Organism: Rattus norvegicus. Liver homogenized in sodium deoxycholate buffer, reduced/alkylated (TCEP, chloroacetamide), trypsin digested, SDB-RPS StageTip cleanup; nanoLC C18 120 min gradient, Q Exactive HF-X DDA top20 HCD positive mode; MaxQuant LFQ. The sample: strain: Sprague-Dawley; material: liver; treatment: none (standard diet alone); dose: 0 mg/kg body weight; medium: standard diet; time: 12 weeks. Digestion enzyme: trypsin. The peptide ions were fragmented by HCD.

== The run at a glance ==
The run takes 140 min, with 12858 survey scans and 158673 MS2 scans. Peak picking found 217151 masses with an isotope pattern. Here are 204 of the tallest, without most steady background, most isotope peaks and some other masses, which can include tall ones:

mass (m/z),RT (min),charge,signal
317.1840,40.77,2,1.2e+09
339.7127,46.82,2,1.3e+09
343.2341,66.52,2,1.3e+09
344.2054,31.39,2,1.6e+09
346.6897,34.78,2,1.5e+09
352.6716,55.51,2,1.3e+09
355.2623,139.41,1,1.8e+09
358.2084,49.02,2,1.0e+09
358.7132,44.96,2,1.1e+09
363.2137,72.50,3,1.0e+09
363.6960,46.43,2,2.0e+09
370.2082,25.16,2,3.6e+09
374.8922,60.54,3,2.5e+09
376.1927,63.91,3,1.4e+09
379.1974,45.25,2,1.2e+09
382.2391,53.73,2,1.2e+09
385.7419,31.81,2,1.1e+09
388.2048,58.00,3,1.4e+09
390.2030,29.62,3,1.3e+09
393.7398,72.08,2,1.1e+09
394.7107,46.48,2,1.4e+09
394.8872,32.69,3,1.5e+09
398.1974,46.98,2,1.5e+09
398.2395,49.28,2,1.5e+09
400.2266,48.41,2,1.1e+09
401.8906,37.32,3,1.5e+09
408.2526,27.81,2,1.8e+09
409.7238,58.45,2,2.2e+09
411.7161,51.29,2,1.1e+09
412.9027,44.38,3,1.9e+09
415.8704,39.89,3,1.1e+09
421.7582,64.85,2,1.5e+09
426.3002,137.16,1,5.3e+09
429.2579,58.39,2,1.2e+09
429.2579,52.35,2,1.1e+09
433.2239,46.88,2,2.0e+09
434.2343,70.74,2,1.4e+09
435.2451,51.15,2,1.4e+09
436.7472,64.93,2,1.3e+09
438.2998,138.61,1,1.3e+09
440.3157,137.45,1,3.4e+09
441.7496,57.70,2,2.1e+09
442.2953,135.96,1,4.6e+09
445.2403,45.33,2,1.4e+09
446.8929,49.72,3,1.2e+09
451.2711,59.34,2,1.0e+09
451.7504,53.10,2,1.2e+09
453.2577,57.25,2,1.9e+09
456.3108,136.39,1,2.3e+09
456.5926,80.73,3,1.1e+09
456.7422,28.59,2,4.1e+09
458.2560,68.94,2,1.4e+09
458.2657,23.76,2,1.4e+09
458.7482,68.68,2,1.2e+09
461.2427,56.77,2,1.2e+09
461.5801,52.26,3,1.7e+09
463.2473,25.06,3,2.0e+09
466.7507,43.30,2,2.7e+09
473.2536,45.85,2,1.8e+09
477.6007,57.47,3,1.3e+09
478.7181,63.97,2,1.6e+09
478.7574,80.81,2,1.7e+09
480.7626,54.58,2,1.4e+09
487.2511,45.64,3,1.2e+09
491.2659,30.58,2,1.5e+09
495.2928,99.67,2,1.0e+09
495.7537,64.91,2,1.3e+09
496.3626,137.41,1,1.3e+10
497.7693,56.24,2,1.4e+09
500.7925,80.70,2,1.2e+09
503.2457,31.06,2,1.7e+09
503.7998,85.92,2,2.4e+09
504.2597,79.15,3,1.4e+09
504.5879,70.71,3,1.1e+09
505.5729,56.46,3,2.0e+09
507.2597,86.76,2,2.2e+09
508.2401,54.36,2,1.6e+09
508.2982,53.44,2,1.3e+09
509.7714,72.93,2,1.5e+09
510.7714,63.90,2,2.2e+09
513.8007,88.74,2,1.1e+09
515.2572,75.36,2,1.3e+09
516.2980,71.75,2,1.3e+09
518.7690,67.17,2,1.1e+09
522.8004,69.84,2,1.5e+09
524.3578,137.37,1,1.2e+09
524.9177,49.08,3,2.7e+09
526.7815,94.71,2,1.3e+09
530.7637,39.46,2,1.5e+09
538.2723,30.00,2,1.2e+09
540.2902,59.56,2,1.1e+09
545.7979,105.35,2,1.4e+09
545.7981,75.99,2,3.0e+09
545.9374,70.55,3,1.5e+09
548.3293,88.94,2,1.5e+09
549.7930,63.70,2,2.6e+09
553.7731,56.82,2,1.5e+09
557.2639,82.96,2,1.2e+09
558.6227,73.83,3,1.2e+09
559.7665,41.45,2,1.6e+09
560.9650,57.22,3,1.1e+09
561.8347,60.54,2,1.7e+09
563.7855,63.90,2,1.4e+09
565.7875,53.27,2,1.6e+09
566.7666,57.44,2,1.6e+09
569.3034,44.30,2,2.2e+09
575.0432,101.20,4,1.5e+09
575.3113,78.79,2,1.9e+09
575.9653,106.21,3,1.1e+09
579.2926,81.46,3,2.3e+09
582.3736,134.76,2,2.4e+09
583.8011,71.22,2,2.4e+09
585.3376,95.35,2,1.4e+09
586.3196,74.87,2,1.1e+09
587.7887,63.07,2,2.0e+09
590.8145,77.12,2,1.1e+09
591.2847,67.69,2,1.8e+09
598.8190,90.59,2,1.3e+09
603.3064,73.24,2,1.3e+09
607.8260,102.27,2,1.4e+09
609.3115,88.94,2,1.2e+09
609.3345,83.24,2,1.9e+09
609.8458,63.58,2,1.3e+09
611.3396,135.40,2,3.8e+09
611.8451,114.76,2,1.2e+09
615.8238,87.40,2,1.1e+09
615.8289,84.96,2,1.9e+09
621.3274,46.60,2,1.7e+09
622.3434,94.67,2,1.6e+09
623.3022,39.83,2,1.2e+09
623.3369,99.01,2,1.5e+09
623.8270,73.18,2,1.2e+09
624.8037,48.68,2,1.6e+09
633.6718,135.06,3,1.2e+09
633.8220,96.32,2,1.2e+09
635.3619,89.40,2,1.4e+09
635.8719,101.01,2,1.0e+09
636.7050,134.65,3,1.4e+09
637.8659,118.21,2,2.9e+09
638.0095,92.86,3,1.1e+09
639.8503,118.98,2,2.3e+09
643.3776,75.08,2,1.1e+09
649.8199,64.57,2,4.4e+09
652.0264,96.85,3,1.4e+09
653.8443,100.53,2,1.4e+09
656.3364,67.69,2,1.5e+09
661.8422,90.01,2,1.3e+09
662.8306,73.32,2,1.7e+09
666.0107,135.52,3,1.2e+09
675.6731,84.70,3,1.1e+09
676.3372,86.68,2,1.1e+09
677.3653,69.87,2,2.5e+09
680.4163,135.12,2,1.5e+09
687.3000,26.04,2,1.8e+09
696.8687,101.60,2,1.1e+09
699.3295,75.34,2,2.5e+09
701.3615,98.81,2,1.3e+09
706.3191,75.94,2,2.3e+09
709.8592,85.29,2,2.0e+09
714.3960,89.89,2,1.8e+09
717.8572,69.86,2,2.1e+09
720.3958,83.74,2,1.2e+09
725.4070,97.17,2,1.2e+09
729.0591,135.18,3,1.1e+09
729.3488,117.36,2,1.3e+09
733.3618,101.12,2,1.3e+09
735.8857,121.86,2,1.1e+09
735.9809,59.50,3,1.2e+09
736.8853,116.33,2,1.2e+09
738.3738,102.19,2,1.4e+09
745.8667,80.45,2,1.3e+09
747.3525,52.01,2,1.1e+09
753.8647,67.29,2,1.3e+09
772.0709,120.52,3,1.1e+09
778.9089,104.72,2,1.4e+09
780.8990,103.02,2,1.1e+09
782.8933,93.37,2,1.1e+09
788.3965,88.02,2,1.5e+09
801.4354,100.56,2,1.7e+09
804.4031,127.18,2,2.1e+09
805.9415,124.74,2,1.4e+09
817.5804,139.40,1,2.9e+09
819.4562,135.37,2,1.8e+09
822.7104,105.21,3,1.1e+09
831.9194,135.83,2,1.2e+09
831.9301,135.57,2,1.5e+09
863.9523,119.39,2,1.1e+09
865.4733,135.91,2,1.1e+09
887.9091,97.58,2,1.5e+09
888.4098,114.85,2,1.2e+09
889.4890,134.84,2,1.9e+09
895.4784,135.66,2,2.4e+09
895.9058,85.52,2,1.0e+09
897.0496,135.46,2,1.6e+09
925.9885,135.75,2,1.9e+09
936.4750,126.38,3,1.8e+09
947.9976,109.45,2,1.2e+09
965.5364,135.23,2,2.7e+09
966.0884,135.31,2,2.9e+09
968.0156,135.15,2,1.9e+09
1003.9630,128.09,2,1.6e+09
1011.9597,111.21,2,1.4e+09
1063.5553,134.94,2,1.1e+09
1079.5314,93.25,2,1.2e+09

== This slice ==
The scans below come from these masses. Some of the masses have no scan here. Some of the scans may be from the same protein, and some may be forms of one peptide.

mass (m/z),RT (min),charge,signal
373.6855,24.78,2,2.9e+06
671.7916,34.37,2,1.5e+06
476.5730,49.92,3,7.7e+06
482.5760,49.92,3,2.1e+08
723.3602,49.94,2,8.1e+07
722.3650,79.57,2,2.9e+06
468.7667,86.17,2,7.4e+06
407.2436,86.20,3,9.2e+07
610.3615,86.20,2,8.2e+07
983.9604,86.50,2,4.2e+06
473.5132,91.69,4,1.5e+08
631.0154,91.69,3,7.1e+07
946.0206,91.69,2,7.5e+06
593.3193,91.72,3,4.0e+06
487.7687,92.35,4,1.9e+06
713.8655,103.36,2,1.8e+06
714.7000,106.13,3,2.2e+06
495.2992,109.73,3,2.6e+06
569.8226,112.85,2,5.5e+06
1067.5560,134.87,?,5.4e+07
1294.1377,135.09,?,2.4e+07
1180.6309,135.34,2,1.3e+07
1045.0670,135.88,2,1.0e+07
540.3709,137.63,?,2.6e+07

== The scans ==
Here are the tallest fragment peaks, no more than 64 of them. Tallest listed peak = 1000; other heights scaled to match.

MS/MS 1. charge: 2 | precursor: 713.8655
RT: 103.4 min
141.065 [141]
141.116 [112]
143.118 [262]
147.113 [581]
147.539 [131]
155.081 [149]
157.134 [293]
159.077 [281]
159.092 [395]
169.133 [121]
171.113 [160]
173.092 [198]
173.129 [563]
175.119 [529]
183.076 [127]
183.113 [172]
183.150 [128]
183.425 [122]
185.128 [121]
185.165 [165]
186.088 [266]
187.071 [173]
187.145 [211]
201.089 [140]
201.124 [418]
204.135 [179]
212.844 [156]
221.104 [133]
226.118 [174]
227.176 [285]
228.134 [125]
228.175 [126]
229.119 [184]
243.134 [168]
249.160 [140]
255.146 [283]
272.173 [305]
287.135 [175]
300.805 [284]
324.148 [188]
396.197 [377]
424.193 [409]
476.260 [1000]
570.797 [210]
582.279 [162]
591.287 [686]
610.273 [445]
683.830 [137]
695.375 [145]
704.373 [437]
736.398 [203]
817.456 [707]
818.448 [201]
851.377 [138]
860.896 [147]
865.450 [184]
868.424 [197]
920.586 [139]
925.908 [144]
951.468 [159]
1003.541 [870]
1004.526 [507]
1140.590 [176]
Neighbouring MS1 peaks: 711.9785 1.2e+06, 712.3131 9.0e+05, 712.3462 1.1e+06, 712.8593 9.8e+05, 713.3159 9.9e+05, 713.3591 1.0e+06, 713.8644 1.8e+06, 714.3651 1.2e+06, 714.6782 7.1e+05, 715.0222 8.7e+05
Match: SAQHWLLDGFPR, 99%
Source protein: Adenylate kinase 4, mitochondrial (Ak4, Q9WUS0)
Fragment annotation: b2-H2O+ at 141.065, b2+ at 159.077, immonium W at 159.092, y1+ at 175.119, internal LD-CO at 201.124, internal LL at 227.176, internal LD at 229.119, y2-NH3+ at 255.146, y2+ at 272.173, b3+ at 287.135, internal HW at 324.148, a4+ at 396.197, b4+ at 424.193, y4+ at 476.260, y9++ at 570.797, a5+ at 582.279, y5+ at 591.287, b5+ at 610.273, y6+ at 704.373, y7+ at 817.456, b8+ at 951.468, y8+ at 1003.541, y9+ at 1140.590

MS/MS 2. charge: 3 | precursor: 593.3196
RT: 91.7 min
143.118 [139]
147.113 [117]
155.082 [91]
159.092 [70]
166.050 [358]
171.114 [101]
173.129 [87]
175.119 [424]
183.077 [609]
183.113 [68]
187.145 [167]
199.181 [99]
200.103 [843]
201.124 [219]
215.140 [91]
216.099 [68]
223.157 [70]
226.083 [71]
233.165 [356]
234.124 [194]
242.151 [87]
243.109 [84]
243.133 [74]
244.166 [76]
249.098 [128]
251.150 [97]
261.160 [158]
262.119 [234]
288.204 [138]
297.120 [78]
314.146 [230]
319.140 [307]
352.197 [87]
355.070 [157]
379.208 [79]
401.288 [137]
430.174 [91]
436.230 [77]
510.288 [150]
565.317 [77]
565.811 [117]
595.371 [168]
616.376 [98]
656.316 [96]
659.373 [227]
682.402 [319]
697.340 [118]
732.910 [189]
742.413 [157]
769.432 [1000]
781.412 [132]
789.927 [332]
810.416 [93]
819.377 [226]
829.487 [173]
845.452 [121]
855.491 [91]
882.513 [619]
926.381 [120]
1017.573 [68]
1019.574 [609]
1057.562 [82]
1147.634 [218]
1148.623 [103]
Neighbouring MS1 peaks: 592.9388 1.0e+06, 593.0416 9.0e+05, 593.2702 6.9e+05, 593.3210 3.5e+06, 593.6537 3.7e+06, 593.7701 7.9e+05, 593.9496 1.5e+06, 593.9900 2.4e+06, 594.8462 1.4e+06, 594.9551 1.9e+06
Match: AQNFGLQHLSSGHLLR, 99%
Source protein: Adenylate kinase 4, mitochondrial (Ak4, Q9WUS0)
Fragment annotation: internal GL-CO at 143.118, internal GL at 171.114, internal LS-CO at 173.129, y1+ at 175.119, b2-NH3+ at 183.077, internal LS-H2O at 183.113, b2+ at 200.103, internal LS at 201.124, internal HL-CO at 223.157, internal NF-CO at 234.124, internal LQ at 242.151, internal QN at 243.109, internal HL at 251.150, internal NF at 262.119, y2+ at 288.204, b3-NH3+ at 297.120, b3+ at 314.146, internal NFG at 319.140, internal LQH at 379.208, y3+ at 401.288, internal GLQH at 436.230, y9++ at 510.288, y10-H2O++ at 565.317, y10-NH3++ at 565.811, y5+ at 595.371, y12++ at 659.373, y6+ at 682.402, y13++ at 732.910, y7+ at 769.432, y14-NH3++ at 781.412, y14++ at 789.927, y15-NH3++ at 845.452, y8+ at 882.513, y9+ at 1019.574, y10+ at 1147.634

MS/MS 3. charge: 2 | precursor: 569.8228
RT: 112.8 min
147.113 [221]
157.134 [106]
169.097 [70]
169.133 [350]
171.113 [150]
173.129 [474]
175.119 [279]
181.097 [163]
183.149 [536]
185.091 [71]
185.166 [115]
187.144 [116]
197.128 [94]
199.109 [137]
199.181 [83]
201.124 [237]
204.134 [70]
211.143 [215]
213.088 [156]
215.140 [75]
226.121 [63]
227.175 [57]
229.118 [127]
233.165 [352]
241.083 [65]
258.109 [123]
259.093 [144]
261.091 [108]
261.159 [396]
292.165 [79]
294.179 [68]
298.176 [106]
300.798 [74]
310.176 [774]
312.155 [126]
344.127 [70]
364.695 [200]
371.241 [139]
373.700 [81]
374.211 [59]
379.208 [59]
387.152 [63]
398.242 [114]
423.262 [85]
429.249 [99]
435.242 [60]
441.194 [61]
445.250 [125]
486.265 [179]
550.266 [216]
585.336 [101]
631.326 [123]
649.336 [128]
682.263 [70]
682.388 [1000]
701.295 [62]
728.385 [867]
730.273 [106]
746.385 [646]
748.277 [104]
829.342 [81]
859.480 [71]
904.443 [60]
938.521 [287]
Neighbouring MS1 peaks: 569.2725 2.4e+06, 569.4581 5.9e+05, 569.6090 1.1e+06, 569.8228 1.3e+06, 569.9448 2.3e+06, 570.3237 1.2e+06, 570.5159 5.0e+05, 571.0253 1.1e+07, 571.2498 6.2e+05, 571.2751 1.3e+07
Match: SIPIPWAAAGR, 99%
Source protein: Transferrin receptor protein 2 (Tfr2, B2GUY2)
Fragment annotation: a2+ at 173.129, y1+ at 175.119, b2+ at 201.124, b3+ at 298.176, y7++ at 364.695, y4+ at 374.211, y5+ at 445.250, y6+ at 631.326, y7+ at 728.385, y9+ at 938.521

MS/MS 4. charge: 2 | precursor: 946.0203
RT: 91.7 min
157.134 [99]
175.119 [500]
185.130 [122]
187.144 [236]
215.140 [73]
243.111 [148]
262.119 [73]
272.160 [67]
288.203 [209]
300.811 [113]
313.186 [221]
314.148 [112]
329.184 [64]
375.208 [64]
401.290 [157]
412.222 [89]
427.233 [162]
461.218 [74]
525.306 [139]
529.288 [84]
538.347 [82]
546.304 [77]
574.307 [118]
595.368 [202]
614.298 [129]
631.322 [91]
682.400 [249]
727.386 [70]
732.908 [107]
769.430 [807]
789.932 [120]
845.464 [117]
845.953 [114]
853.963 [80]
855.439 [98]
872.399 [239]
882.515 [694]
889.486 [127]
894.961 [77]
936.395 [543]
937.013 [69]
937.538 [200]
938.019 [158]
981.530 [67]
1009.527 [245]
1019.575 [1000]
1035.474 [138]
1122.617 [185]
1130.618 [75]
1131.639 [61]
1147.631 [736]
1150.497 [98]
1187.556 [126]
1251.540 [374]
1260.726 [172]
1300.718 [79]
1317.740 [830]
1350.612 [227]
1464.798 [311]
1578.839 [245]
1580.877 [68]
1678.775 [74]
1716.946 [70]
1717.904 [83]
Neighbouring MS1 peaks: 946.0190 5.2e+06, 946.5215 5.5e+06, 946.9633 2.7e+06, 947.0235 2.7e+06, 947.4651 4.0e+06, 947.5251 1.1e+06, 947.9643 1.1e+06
Relative to scan 2, the neutral mass is about 113.09 Da heavier. The two peak together, so the shorter may have broken off the longer in the ion source. Recurring here: scan 2's y5+, y6+, y7+, y8+, y9+, y10+, y13++ and y14++. Shifted by that mass: that scan's b2+ to 313.186 (b3+ here), b3+ to 427.233 (b4+ here).
Match: IAQNFGLQHLSSGHLLR, 99%
Source protein: Adenylate kinase 4, mitochondrial (Ak4, Q9WUS0)
Fragment annotation: a2+ at 157.134, y1+ at 175.119, b2+ at 185.130, internal QN at 243.111, internal NF at 262.119, y2+ at 288.203, b3+ at 313.186, internal AQN at 314.148, y3+ at 401.290, b4+ at 427.233, internal AQNF at 461.218, y4+ at 538.347, a5+ at 546.304, b5+ at 574.307, y5+ at 595.368, b6-NH3+ at 614.298, b6+ at 631.322, y6+ at 682.400, b7-NH3+ at 727.386, y13++ at 732.908, y7+ at 769.430, y14++ at 789.932, y15++ at 853.963, b8-NH3+ at 855.439, y8+ at 882.515, y16++ at 889.486, p-H2O++ at 937.013, a9+ at 981.530, b9+ at 1009.527, y9+ at 1019.575, b10+ at 1122.617, y10-NH3+ at 1130.618, y10+ at 1147.631, y11+ at 1260.726, y12-NH3+ at 1300.718, y12+ at 1317.740, y13+ at 1464.798, y14+ at 1578.839, b16+ at 1716.946

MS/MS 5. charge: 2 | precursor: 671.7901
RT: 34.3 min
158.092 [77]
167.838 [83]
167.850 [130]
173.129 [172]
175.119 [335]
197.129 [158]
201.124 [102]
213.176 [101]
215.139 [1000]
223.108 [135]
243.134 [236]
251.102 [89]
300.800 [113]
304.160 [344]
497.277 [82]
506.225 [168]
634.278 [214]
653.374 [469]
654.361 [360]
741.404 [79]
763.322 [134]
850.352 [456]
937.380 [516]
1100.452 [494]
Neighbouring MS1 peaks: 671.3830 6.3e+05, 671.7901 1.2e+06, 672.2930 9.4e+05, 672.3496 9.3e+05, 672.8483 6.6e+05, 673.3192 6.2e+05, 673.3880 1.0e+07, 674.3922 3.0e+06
Match: EIYSSEQSDER, 99%
Source protein: Transferrin receptor protein 2 (Tfr2, B2GUY2)
Fragment annotation: y1-NH3+ at 158.092, y1+ at 175.119, a2+ at 215.139, internal YS-CO at 223.108, b2+ at 243.134, internal YS at 251.102, y2+ at 304.160, y4+ at 506.225, y5+ at 634.278, y6+ at 763.322, y7+ at 850.352, y8+ at 937.380, y9+ at 1100.452

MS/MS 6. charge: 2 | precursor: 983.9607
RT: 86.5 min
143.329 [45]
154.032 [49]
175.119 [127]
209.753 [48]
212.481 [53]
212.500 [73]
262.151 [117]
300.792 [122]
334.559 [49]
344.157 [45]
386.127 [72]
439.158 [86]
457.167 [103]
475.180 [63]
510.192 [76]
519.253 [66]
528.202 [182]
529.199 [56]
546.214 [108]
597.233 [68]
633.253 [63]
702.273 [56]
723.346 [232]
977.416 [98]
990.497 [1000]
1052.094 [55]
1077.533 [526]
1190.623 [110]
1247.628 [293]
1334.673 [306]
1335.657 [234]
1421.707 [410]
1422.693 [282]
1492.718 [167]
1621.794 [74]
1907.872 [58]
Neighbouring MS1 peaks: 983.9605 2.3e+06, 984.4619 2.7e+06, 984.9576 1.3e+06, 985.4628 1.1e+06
Match: SDGSGAASSGLSPGLGFQESR, 99%
Source protein: Transferrin receptor protein 2 (Tfr2, B2GUY2)
Fragment annotation: y1+ at 175.119, y2+ at 262.151, b5-H2O+ at 386.127, b6-H2O+ at 457.167, b6+ at 475.180, y4+ at 519.253, b7-H2O+ at 528.202, b7+ at 546.214, b8+ at 633.253, b9-H2O+ at 702.273, y6+ at 723.346, b12+ at 977.416, y9+ at 990.497, y10+ at 1077.533, y11+ at 1190.623, y12+ at 1247.628, y13+ at 1334.673, y14+ at 1421.707, y15+ at 1492.718

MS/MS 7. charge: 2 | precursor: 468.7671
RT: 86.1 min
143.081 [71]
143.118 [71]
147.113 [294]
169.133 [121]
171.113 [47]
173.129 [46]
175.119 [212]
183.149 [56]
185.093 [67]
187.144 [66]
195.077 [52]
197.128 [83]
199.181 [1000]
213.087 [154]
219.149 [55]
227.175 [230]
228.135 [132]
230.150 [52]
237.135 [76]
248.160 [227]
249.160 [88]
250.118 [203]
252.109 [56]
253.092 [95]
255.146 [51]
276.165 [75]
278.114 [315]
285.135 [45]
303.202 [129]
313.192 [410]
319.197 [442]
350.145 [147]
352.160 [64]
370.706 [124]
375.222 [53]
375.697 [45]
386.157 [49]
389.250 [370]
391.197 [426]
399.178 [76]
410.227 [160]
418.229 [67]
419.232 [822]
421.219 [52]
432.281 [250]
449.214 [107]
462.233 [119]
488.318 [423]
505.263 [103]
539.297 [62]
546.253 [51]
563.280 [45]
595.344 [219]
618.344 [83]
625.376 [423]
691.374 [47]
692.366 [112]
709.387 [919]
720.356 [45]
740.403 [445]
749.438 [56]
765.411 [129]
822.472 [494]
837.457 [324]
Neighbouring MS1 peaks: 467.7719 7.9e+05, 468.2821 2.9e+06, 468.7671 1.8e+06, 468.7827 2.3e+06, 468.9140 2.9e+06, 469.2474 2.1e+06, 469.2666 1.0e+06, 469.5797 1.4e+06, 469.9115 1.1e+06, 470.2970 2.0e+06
Match: VPDHVITR, 99%
Source protein: Adenylate kinase 4, mitochondrial (Ak4, Q9WUS0)
Fragment annotation: a2+ at 169.133, y1+ at 175.119, b2+ at 197.128, y2+ at 276.165, y5++ at 313.192, internal PDH at 350.145, internal DHV at 352.160, y6++ at 370.706, y3+ at 389.250, y7-H2O++ at 410.227, y7++ at 419.232, a4+ at 421.219, b4+ at 449.214, y4+ at 488.318, y5+ at 625.376, y6+ at 740.403, y7+ at 837.457

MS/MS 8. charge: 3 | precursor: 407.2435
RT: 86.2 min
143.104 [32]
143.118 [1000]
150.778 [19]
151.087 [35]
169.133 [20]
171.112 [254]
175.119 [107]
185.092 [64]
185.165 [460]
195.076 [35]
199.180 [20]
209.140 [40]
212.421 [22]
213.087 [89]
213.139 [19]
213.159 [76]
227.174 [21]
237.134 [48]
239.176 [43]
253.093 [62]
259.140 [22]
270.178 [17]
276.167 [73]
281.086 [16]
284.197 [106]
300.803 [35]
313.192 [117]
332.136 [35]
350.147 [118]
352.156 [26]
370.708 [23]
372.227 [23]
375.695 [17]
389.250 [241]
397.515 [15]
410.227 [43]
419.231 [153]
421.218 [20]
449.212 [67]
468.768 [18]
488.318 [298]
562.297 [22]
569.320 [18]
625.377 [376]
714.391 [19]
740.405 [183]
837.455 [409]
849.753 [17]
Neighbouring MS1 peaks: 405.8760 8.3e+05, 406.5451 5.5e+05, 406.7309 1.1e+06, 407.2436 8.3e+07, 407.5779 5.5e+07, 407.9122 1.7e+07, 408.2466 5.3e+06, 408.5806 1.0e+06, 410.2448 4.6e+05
Compared with scan 7, the neutral mass is about 283.19 Da heavier. The two peak together, so the shorter may have broken off the longer in the ion source. Recurring here: that scan's y3+, y4+, y5+, y5++, y6+, y6++, y7+ and y7++.
Match: GLLVPDHVITR, 99%
Source protein: Adenylate kinase 4, mitochondrial (Ak4, Q9WUS0)
Fragment annotation: a2+ at 143.118, b2+ at 171.112, y1+ at 175.119, internal PD-CO at 185.092, internal LV-CO at 185.165, internal LL-CO at 199.180, internal HV-CO at 209.140, internal PD at 213.087, internal LV at 213.159, internal LL at 227.174, internal HV at 237.134, internal DH at 253.093, y2-NH3+ at 259.140, y2+ at 276.167, b3+ at 284.197, y5++ at 313.192, internal PDH at 350.147, y6++ at 370.708, y3-NH3+ at 372.227, y3+ at 389.250, y7-H2O++ at 410.227, y7++ at 419.231, internal VPDH at 449.212, y8++ at 468.768, y4+ at 488.318, internal PDHVI at 562.297, y5+ at 625.377, b7-H2O+ at 714.391, y6+ at 740.405, y7+ at 837.455

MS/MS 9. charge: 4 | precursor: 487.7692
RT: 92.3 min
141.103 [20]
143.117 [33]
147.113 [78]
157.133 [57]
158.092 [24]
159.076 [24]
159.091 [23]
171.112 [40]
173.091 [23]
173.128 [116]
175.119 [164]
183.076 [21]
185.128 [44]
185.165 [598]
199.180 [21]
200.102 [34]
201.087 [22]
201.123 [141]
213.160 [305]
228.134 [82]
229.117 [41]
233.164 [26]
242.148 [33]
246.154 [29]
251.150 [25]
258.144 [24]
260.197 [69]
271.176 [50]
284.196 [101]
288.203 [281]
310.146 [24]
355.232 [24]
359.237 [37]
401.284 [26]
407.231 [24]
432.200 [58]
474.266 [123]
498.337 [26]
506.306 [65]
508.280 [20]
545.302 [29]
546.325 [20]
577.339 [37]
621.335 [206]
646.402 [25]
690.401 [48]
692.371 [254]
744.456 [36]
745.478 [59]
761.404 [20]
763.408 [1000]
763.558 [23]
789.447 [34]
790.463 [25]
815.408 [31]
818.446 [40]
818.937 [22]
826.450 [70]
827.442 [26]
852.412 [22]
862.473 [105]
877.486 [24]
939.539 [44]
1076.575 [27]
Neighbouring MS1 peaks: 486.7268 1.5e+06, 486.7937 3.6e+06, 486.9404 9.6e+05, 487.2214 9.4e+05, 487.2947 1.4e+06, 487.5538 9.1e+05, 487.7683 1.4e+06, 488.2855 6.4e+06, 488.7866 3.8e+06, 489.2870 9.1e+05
Relative to scan 4, this peptide measures about 57.02 Da heavier. The peaks in common include that scan's b2+, y1+, y2+ and y3+. Shifted by that mass, divided by the ion's charge: that scan's y7+ to 826.450, y8+ to 939.539, y9+ to 1076.575, y13++ to 761.404, y14++ to 818.446.
Match: IAQNFGLQHLSSGH[+57.0215]LLR, 70%
Source protein: Adenylate kinase 4, mitochondrial (Ak4, Q9WUS0), if the peptide is right
Fragment annotation: a2+ at 157.133, y1-NH3+ at 158.092, y1+ at 175.119, b2+ at 185.128, y2-NH3+ at 271.176, y2+ at 288.203, y3+ at 401.284, y13++ at 761.404, y14++ at 818.446, y7+ at 826.450, y8+ at 939.539, y9+ at 1076.575

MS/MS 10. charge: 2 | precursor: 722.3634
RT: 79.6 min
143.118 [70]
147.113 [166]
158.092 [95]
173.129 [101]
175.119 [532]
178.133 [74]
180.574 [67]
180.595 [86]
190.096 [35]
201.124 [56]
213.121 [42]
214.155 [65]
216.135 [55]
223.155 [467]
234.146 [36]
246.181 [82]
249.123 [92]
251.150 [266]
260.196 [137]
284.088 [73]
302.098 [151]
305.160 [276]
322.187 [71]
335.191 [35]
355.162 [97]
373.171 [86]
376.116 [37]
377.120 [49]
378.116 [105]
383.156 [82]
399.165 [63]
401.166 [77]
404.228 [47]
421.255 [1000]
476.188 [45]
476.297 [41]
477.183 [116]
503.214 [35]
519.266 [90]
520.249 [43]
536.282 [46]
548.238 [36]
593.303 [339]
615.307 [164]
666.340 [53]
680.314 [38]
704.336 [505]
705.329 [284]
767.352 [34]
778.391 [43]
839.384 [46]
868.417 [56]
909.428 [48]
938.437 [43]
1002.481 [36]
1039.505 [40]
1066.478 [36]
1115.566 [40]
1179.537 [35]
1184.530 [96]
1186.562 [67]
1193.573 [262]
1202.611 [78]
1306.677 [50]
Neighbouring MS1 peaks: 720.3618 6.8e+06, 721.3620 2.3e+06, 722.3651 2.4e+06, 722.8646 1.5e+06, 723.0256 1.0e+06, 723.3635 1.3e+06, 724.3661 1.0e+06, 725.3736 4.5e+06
Match: HIGNLNEFSGDLK, 98%
Source protein: Transferrin receptor protein 2 (Tfr2, B2GUY2)
Fragment annotation: y1+ at 147.113, a2+ at 223.155, b2+ at 251.150, y2+ at 260.196, internal SGDL at 373.171, y6+ at 666.340, y8+ at 909.428, b11+ at 1184.530, y11+ at 1193.573

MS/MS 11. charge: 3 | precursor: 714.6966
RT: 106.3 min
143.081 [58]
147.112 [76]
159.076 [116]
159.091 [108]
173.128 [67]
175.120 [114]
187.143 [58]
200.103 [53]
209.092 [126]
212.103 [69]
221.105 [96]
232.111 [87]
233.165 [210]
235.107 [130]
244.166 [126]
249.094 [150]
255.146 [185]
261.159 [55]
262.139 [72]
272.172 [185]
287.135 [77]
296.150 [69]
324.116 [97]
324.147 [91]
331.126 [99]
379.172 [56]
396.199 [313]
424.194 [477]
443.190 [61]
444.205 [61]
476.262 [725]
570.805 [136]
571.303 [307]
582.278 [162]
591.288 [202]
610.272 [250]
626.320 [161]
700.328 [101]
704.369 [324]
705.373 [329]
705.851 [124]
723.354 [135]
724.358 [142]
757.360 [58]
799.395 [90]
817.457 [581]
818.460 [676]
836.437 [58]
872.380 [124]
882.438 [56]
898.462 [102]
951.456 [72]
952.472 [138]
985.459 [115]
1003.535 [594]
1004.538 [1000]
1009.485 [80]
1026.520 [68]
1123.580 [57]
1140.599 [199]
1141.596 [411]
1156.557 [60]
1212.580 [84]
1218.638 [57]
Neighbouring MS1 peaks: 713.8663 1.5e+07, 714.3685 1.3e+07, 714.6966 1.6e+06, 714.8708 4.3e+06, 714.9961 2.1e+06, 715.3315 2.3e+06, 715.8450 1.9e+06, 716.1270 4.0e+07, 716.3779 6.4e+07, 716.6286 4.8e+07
Compared with scan 1, the neutral mass is about 715.35 Da heavier. Shared peaks include scan 1's y2+, y4+, y5+, y6+, y7+, y8+, y9+ and y9++.
Match: SELETRSAQHWLLDGFPR, 90%
Source protein: Adenylate kinase 4, mitochondrial (Ak4, Q9WUS0)
Fragment annotation: immonium W at 159.091, y1+ at 175.120, y2-NH3+ at 255.146, y2+ at 272.172, internal SAQ at 287.135, y5++ at 296.150, internal SAQH at 424.194, y4+ at 476.262, y9++ at 570.805, y5+ at 591.288, y10-NH3++ at 626.320, y6+ at 704.369, y7+ at 817.457, y15-NH3++ at 898.462, b9-NH3+ at 985.459, y8+ at 1003.535, y9-NH3+ at 1123.580, y9+ at 1140.599

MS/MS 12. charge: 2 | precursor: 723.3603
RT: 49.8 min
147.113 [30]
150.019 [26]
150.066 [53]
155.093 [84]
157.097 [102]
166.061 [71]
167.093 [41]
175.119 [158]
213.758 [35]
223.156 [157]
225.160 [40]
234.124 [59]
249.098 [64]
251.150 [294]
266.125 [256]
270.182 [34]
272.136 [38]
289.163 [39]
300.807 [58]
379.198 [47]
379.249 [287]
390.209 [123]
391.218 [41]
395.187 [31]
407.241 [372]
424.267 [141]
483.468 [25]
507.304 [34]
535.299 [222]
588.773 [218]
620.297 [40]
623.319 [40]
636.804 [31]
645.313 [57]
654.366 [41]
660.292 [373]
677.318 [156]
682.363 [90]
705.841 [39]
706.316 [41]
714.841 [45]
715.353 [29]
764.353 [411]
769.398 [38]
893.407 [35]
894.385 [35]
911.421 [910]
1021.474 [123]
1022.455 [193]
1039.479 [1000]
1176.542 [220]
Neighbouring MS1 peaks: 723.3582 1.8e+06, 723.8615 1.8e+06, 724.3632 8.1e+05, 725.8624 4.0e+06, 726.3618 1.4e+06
Match: GVLHQFSGTETNR, 99%
Source protein: Adenylate kinase 4, mitochondrial (Ak4, Q9WUS0)
Fragment annotation: b2+ at 157.097, y1+ at 175.119, internal LH-CO at 223.156, internal LH at 251.150, internal HQ at 266.125, b3+ at 270.182, y2-NH3+ at 272.136, y2+ at 289.163, y3+ at 390.209, b4+ at 407.241, a5+ at 507.304, b5+ at 535.299, y10++ at 588.773, y5+ at 620.297, y11-NH3++ at 636.804, y11++ at 645.313, y6-NH3+ at 660.292, y6+ at 677.318, b6+ at 682.363, p-NH3++ at 714.841, y7+ at 764.353, b7+ at 769.398, y8-H2O+ at 893.407, y8-NH3+ at 894.385, y8+ at 911.421, y9-H2O+ at 1021.474, y9-NH3+ at 1022.455, y9+ at 1039.479, y10+ at 1176.542

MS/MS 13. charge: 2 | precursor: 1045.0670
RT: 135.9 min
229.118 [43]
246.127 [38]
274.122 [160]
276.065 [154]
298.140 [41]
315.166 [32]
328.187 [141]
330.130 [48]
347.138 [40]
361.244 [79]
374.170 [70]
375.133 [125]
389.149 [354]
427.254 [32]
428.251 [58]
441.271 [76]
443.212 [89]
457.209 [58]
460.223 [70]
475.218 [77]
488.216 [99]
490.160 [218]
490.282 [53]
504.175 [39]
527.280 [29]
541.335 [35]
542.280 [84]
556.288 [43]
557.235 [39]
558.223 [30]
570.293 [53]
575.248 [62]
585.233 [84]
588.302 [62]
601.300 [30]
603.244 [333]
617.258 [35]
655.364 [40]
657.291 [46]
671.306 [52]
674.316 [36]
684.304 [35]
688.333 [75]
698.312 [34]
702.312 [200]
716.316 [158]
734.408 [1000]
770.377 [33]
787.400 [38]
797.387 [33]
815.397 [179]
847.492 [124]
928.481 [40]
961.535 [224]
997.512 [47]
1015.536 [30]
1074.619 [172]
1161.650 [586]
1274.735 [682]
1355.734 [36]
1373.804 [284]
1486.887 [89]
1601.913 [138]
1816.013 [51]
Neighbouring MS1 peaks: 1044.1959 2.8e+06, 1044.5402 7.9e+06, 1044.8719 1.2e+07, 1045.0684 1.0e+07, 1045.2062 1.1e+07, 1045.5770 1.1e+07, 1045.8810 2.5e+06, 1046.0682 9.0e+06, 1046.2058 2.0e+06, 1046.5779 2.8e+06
Match: IC[+57.0215]DVDLVISLNIPFETLK, 99%
Source protein: Adenylate kinase 4, mitochondrial (Ak4, Q9WUS0)
Fragment annotation: internal DL at 229.118, a2+ at 246.127, b2+ at 274.122, internal C[+57.0215]D at 276.065, internal SLN at 315.166, internal VDL at 328.187, internal DVD at 330.130, y3+ at 361.244, internal PFE at 374.170, internal C[+57.0215]DV at 375.133, b3+ at 389.149, internal VDLV at 427.254, internal ISLN at 428.251, internal DLVI at 441.271, internal DVDL at 443.212, a4+ at 460.223, internal PFET at 475.218, b4+ at 488.216, internal C[+57.0215]DVD at 490.160, y4+ at 490.282, a5+ at 575.248, b5-H2O+ at 585.233, internal PFETL at 588.302, b5+ at 603.244, b6-H2O+ at 698.312, y6+ at 734.408, a7+ at 787.400, b7-H2O+ at 797.387, b7+ at 815.397, y7+ at 847.492, b8+ at 928.481, y8+ at 961.535, y9+ at 1074.619, y10+ at 1161.650, y11+ at 1274.735, b12+ at 1355.734, y12+ at 1373.804, y13+ at 1486.887, y14+ at 1601.913, y16+ at 1816.013

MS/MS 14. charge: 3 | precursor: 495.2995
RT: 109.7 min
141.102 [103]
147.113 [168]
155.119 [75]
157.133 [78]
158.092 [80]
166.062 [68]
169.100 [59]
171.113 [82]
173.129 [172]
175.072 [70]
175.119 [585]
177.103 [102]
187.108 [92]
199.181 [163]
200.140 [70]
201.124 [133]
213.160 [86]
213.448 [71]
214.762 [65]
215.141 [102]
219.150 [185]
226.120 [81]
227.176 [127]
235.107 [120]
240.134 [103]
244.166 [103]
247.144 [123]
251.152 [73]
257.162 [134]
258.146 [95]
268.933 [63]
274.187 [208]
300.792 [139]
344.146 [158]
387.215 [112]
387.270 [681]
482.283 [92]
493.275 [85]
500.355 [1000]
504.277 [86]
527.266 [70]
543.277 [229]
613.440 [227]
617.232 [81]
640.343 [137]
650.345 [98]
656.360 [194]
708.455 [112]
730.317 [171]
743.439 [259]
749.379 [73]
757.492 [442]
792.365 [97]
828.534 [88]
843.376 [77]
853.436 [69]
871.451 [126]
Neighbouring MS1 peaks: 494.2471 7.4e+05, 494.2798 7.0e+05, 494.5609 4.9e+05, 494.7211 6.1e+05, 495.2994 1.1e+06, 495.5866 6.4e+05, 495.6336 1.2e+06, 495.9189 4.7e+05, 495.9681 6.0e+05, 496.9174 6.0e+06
Match: AKDVELAGSLLLVR, 99%
Source protein: Transferrin receptor protein 2 (Tfr2, B2GUY2)
Fragment annotation: y1-NH3+ at 158.092, internal SL-CO at 173.129, y1+ at 175.119, internal LL-CO at 199.181, b2+ at 200.140, internal SL at 201.124, internal LV at 213.160, internal LL at 227.176, internal GSL-H2O at 240.134, y2-NH3+ at 257.162, internal GSL at 258.146, y2+ at 274.187, internal DVE at 344.146, y3+ at 387.270, y4+ at 500.355, b5+ at 543.277, y5+ at 613.440, b6+ at 656.360, y7+ at 757.492, y8+ at 828.534, b9-H2O+ at 853.436, b9+ at 871.451

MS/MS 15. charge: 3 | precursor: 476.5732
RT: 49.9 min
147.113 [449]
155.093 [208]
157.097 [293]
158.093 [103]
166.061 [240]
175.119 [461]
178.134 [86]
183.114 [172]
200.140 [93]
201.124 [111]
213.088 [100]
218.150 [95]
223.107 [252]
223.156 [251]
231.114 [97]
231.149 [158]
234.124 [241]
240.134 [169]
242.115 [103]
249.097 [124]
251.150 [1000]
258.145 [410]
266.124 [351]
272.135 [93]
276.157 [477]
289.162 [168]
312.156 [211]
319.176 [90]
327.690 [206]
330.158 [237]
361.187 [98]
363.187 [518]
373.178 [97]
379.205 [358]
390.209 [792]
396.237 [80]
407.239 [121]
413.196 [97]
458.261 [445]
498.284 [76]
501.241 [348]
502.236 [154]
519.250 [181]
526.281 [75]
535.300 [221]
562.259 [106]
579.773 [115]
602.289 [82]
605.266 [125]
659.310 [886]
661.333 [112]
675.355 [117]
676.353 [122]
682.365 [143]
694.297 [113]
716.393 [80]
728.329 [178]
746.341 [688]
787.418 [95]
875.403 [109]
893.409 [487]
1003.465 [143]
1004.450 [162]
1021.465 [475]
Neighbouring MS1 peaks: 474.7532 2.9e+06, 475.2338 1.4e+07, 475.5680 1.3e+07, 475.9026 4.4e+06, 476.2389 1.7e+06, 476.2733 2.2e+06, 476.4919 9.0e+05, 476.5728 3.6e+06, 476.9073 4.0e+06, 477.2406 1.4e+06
Against scan 12, the neutral mass is about 18.01 Da lighter. The peaks in common include that scan's b2+, b4+, b5+, b6+, y1+, y2+ and y3+. Shifted by that mass: that scan's y5+ to 602.289, y6+ to 659.310, y7+ to 746.341, y8+ to 893.409, y9+ to 1021.465.
Match: GVLHQFSGT[-18.0106]ETNR, 85%
Source protein: Adenylate kinase 4, mitochondrial (Ak4, Q9WUS0)
Fragment annotation: b2+ at 157.097, y1-NH3+ at 158.093, y1+ at 175.119, internal T[-18.0106]E at 213.088, internal LH-CO at 223.156, internal LH at 251.150, internal HQ at 266.124, y2-NH3+ at 272.135, y2+ at 289.162, y6++ at 330.158, y3-NH3+ at 373.178, internal LHQ at 379.205, y3+ at 390.209, b4+ at 407.239, internal HQF at 413.196, y4-H2O+ at 501.241, y9-H2O++ at 502.236, y4+ at 519.250, b5+ at 535.300, y10++ at 579.773, y5+ at 602.289, y6+ at 659.310, b6+ at 682.365, y7-H2O+ at 728.329, y7+ at 746.341, y8-H2O+ at 875.403, y8+ at 893.409, y9-H2O+ at 1003.465, y9-NH3+ at 1004.450, y9+ at 1021.465

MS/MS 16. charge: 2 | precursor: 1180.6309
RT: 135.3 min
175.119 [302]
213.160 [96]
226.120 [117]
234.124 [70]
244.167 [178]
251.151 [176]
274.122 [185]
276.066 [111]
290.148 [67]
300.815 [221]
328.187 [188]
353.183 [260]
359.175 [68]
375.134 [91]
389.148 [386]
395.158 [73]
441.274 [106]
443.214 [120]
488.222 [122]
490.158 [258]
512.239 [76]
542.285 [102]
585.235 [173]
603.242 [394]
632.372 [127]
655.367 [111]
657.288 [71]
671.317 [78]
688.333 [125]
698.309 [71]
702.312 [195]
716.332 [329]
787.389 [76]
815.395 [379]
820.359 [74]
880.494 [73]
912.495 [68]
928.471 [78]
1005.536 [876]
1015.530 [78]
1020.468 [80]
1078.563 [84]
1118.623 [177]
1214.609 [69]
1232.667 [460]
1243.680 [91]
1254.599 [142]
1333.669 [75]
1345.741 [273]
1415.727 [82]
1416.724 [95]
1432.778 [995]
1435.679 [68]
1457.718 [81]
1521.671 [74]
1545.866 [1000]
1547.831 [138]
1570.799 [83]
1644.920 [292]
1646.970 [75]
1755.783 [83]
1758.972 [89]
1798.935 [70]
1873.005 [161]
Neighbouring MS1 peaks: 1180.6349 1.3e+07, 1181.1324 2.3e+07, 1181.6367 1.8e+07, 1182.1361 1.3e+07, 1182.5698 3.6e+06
Against scan 13, the neutral mass is about 271.13 Da heavier. Recurring here: that scan's b2+, b3+, b4+, b5+, b7+ and b8+. Shifted by that mass: scan 13's y3+ to 632.372 (y5+ here), y6+ to 1005.536 (y8+ here), y7+ to 1118.623 (y9+ here), y8+ to 1232.667 (y10+ here), y9+ to 1345.741 (y11+ here).
Match: IC[+57.0215]DVDLVISLNIPFETLKDR, 99%
Source protein: Adenylate kinase 4, mitochondrial (Ak4, Q9WUS0)
Fragment annotation: y1+ at 175.119, internal LV at 213.160, b2+ at 274.122, internal C[+57.0215]D at 276.066, y2+ at 290.148, internal VDL at 328.187, internal C[+57.0215]DV at 375.134, b3+ at 389.148, internal DLVI at 441.274, internal DVDL at 443.214, b4+ at 488.222, internal C[+57.0215]DVD at 490.158, b5-H2O+ at 585.235, b5+ at 603.242, y5+ at 632.372, a6+ at 688.333, b6-H2O+ at 698.309, b6+ at 716.332, b7+ at 815.395, b8+ at 928.471, y8+ at 1005.536, y9+ at 1118.623, y10+ at 1232.667, y11+ at 1345.741, y12+ at 1432.778, y13+ at 1545.866, y14+ at 1644.920

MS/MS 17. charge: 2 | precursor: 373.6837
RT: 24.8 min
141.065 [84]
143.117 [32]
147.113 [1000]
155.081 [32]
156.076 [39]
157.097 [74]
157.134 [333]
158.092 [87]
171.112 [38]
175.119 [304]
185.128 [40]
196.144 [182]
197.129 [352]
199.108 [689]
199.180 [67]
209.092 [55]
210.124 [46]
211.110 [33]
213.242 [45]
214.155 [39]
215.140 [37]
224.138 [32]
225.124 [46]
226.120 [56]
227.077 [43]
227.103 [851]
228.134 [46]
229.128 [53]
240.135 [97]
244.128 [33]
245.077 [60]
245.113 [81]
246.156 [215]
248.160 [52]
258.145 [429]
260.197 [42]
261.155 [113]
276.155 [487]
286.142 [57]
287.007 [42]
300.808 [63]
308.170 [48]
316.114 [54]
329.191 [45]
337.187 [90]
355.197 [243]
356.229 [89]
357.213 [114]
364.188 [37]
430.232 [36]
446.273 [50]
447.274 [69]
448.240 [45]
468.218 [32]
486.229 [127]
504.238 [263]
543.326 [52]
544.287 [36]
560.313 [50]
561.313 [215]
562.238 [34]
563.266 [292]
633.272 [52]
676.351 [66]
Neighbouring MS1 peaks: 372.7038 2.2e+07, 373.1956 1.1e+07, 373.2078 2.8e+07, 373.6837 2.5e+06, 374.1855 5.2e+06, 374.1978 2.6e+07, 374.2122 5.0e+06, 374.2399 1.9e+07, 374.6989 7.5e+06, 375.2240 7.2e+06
Match: LGSC[+57.0215]PGR, 90%
Source protein: Transferrin receptor protein 2 (Tfr2, B2GUY2)
Fragment annotation: a2+ at 143.117, y1-NH3+ at 158.092, b2+ at 171.112, y1+ at 175.119, b3-H2O+ at 240.135, y4++ at 245.113, b3+ at 258.145, y3+ at 329.191, y6+ at 633.272

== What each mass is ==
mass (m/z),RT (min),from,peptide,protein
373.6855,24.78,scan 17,LGSC[+57.0215]PGR,Tfr2
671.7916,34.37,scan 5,EIYSSEQSDER,Tfr2
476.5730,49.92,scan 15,GVLHQFSGT[-18.0106]ETNR,Ak4
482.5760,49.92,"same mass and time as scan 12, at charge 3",GVLHQFSGTETNR,Ak4
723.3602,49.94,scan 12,GVLHQFSGTETNR,Ak4
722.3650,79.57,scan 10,HIGNLNEFSGDLK,Tfr2
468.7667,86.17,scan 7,VPDHVITR,Ak4
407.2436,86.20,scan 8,GLLVPDHVITR,Ak4
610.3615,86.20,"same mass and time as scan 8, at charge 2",GLLVPDHVITR,Ak4
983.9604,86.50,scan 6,SDGSGAASSGLSPGLGFQESR,Tfr2
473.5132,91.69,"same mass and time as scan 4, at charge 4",IAQNFGLQHLSSGHLLR,Ak4
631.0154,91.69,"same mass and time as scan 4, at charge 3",IAQNFGLQHLSSGHLLR,Ak4
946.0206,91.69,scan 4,IAQNFGLQHLSSGHLLR,Ak4
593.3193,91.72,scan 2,AQNFGLQHLSSGHLLR,Ak4
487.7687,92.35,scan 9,IAQNFGLQHLSSGH[+57.0215]LLR (uncertain),"Ak4, if the peptide is right"
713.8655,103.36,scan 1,SAQHWLLDGFPR,Ak4
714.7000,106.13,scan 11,SELETRSAQHWLLDGFPR,Ak4
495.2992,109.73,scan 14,AKDVELAGSLLLVR,Tfr2
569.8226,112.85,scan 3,SIPIPWAAAGR,Tfr2
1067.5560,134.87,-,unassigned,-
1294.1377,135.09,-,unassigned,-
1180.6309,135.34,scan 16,IC[+57.0215]DVDLVISLNIPFETLKDR,Ak4
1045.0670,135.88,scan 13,IC[+57.0215]DVDLVISLNIPFETLK,Ak4
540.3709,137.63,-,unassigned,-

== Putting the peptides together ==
- Scans 1, 2, 4, 7, 8, 11, 12, 13, 15 and 16: 9 peptides of Adenylate kinase 4, mitochondrial (Ak4, Q9WUS0). These scans cover residues 25-41, 61-71, 75-92, 103-122 and 189-201 of its 223 residues. Scan 9 may belong here too.
- Scans 3, 5, 6, 10, 14 and 17: 6 peptides of Transferrin receptor protein 2 (Tfr2, B2GUY2). These scans cover residues 60-77, 256-269, 648-660, 686-696 and 748-768 of its 798 residues.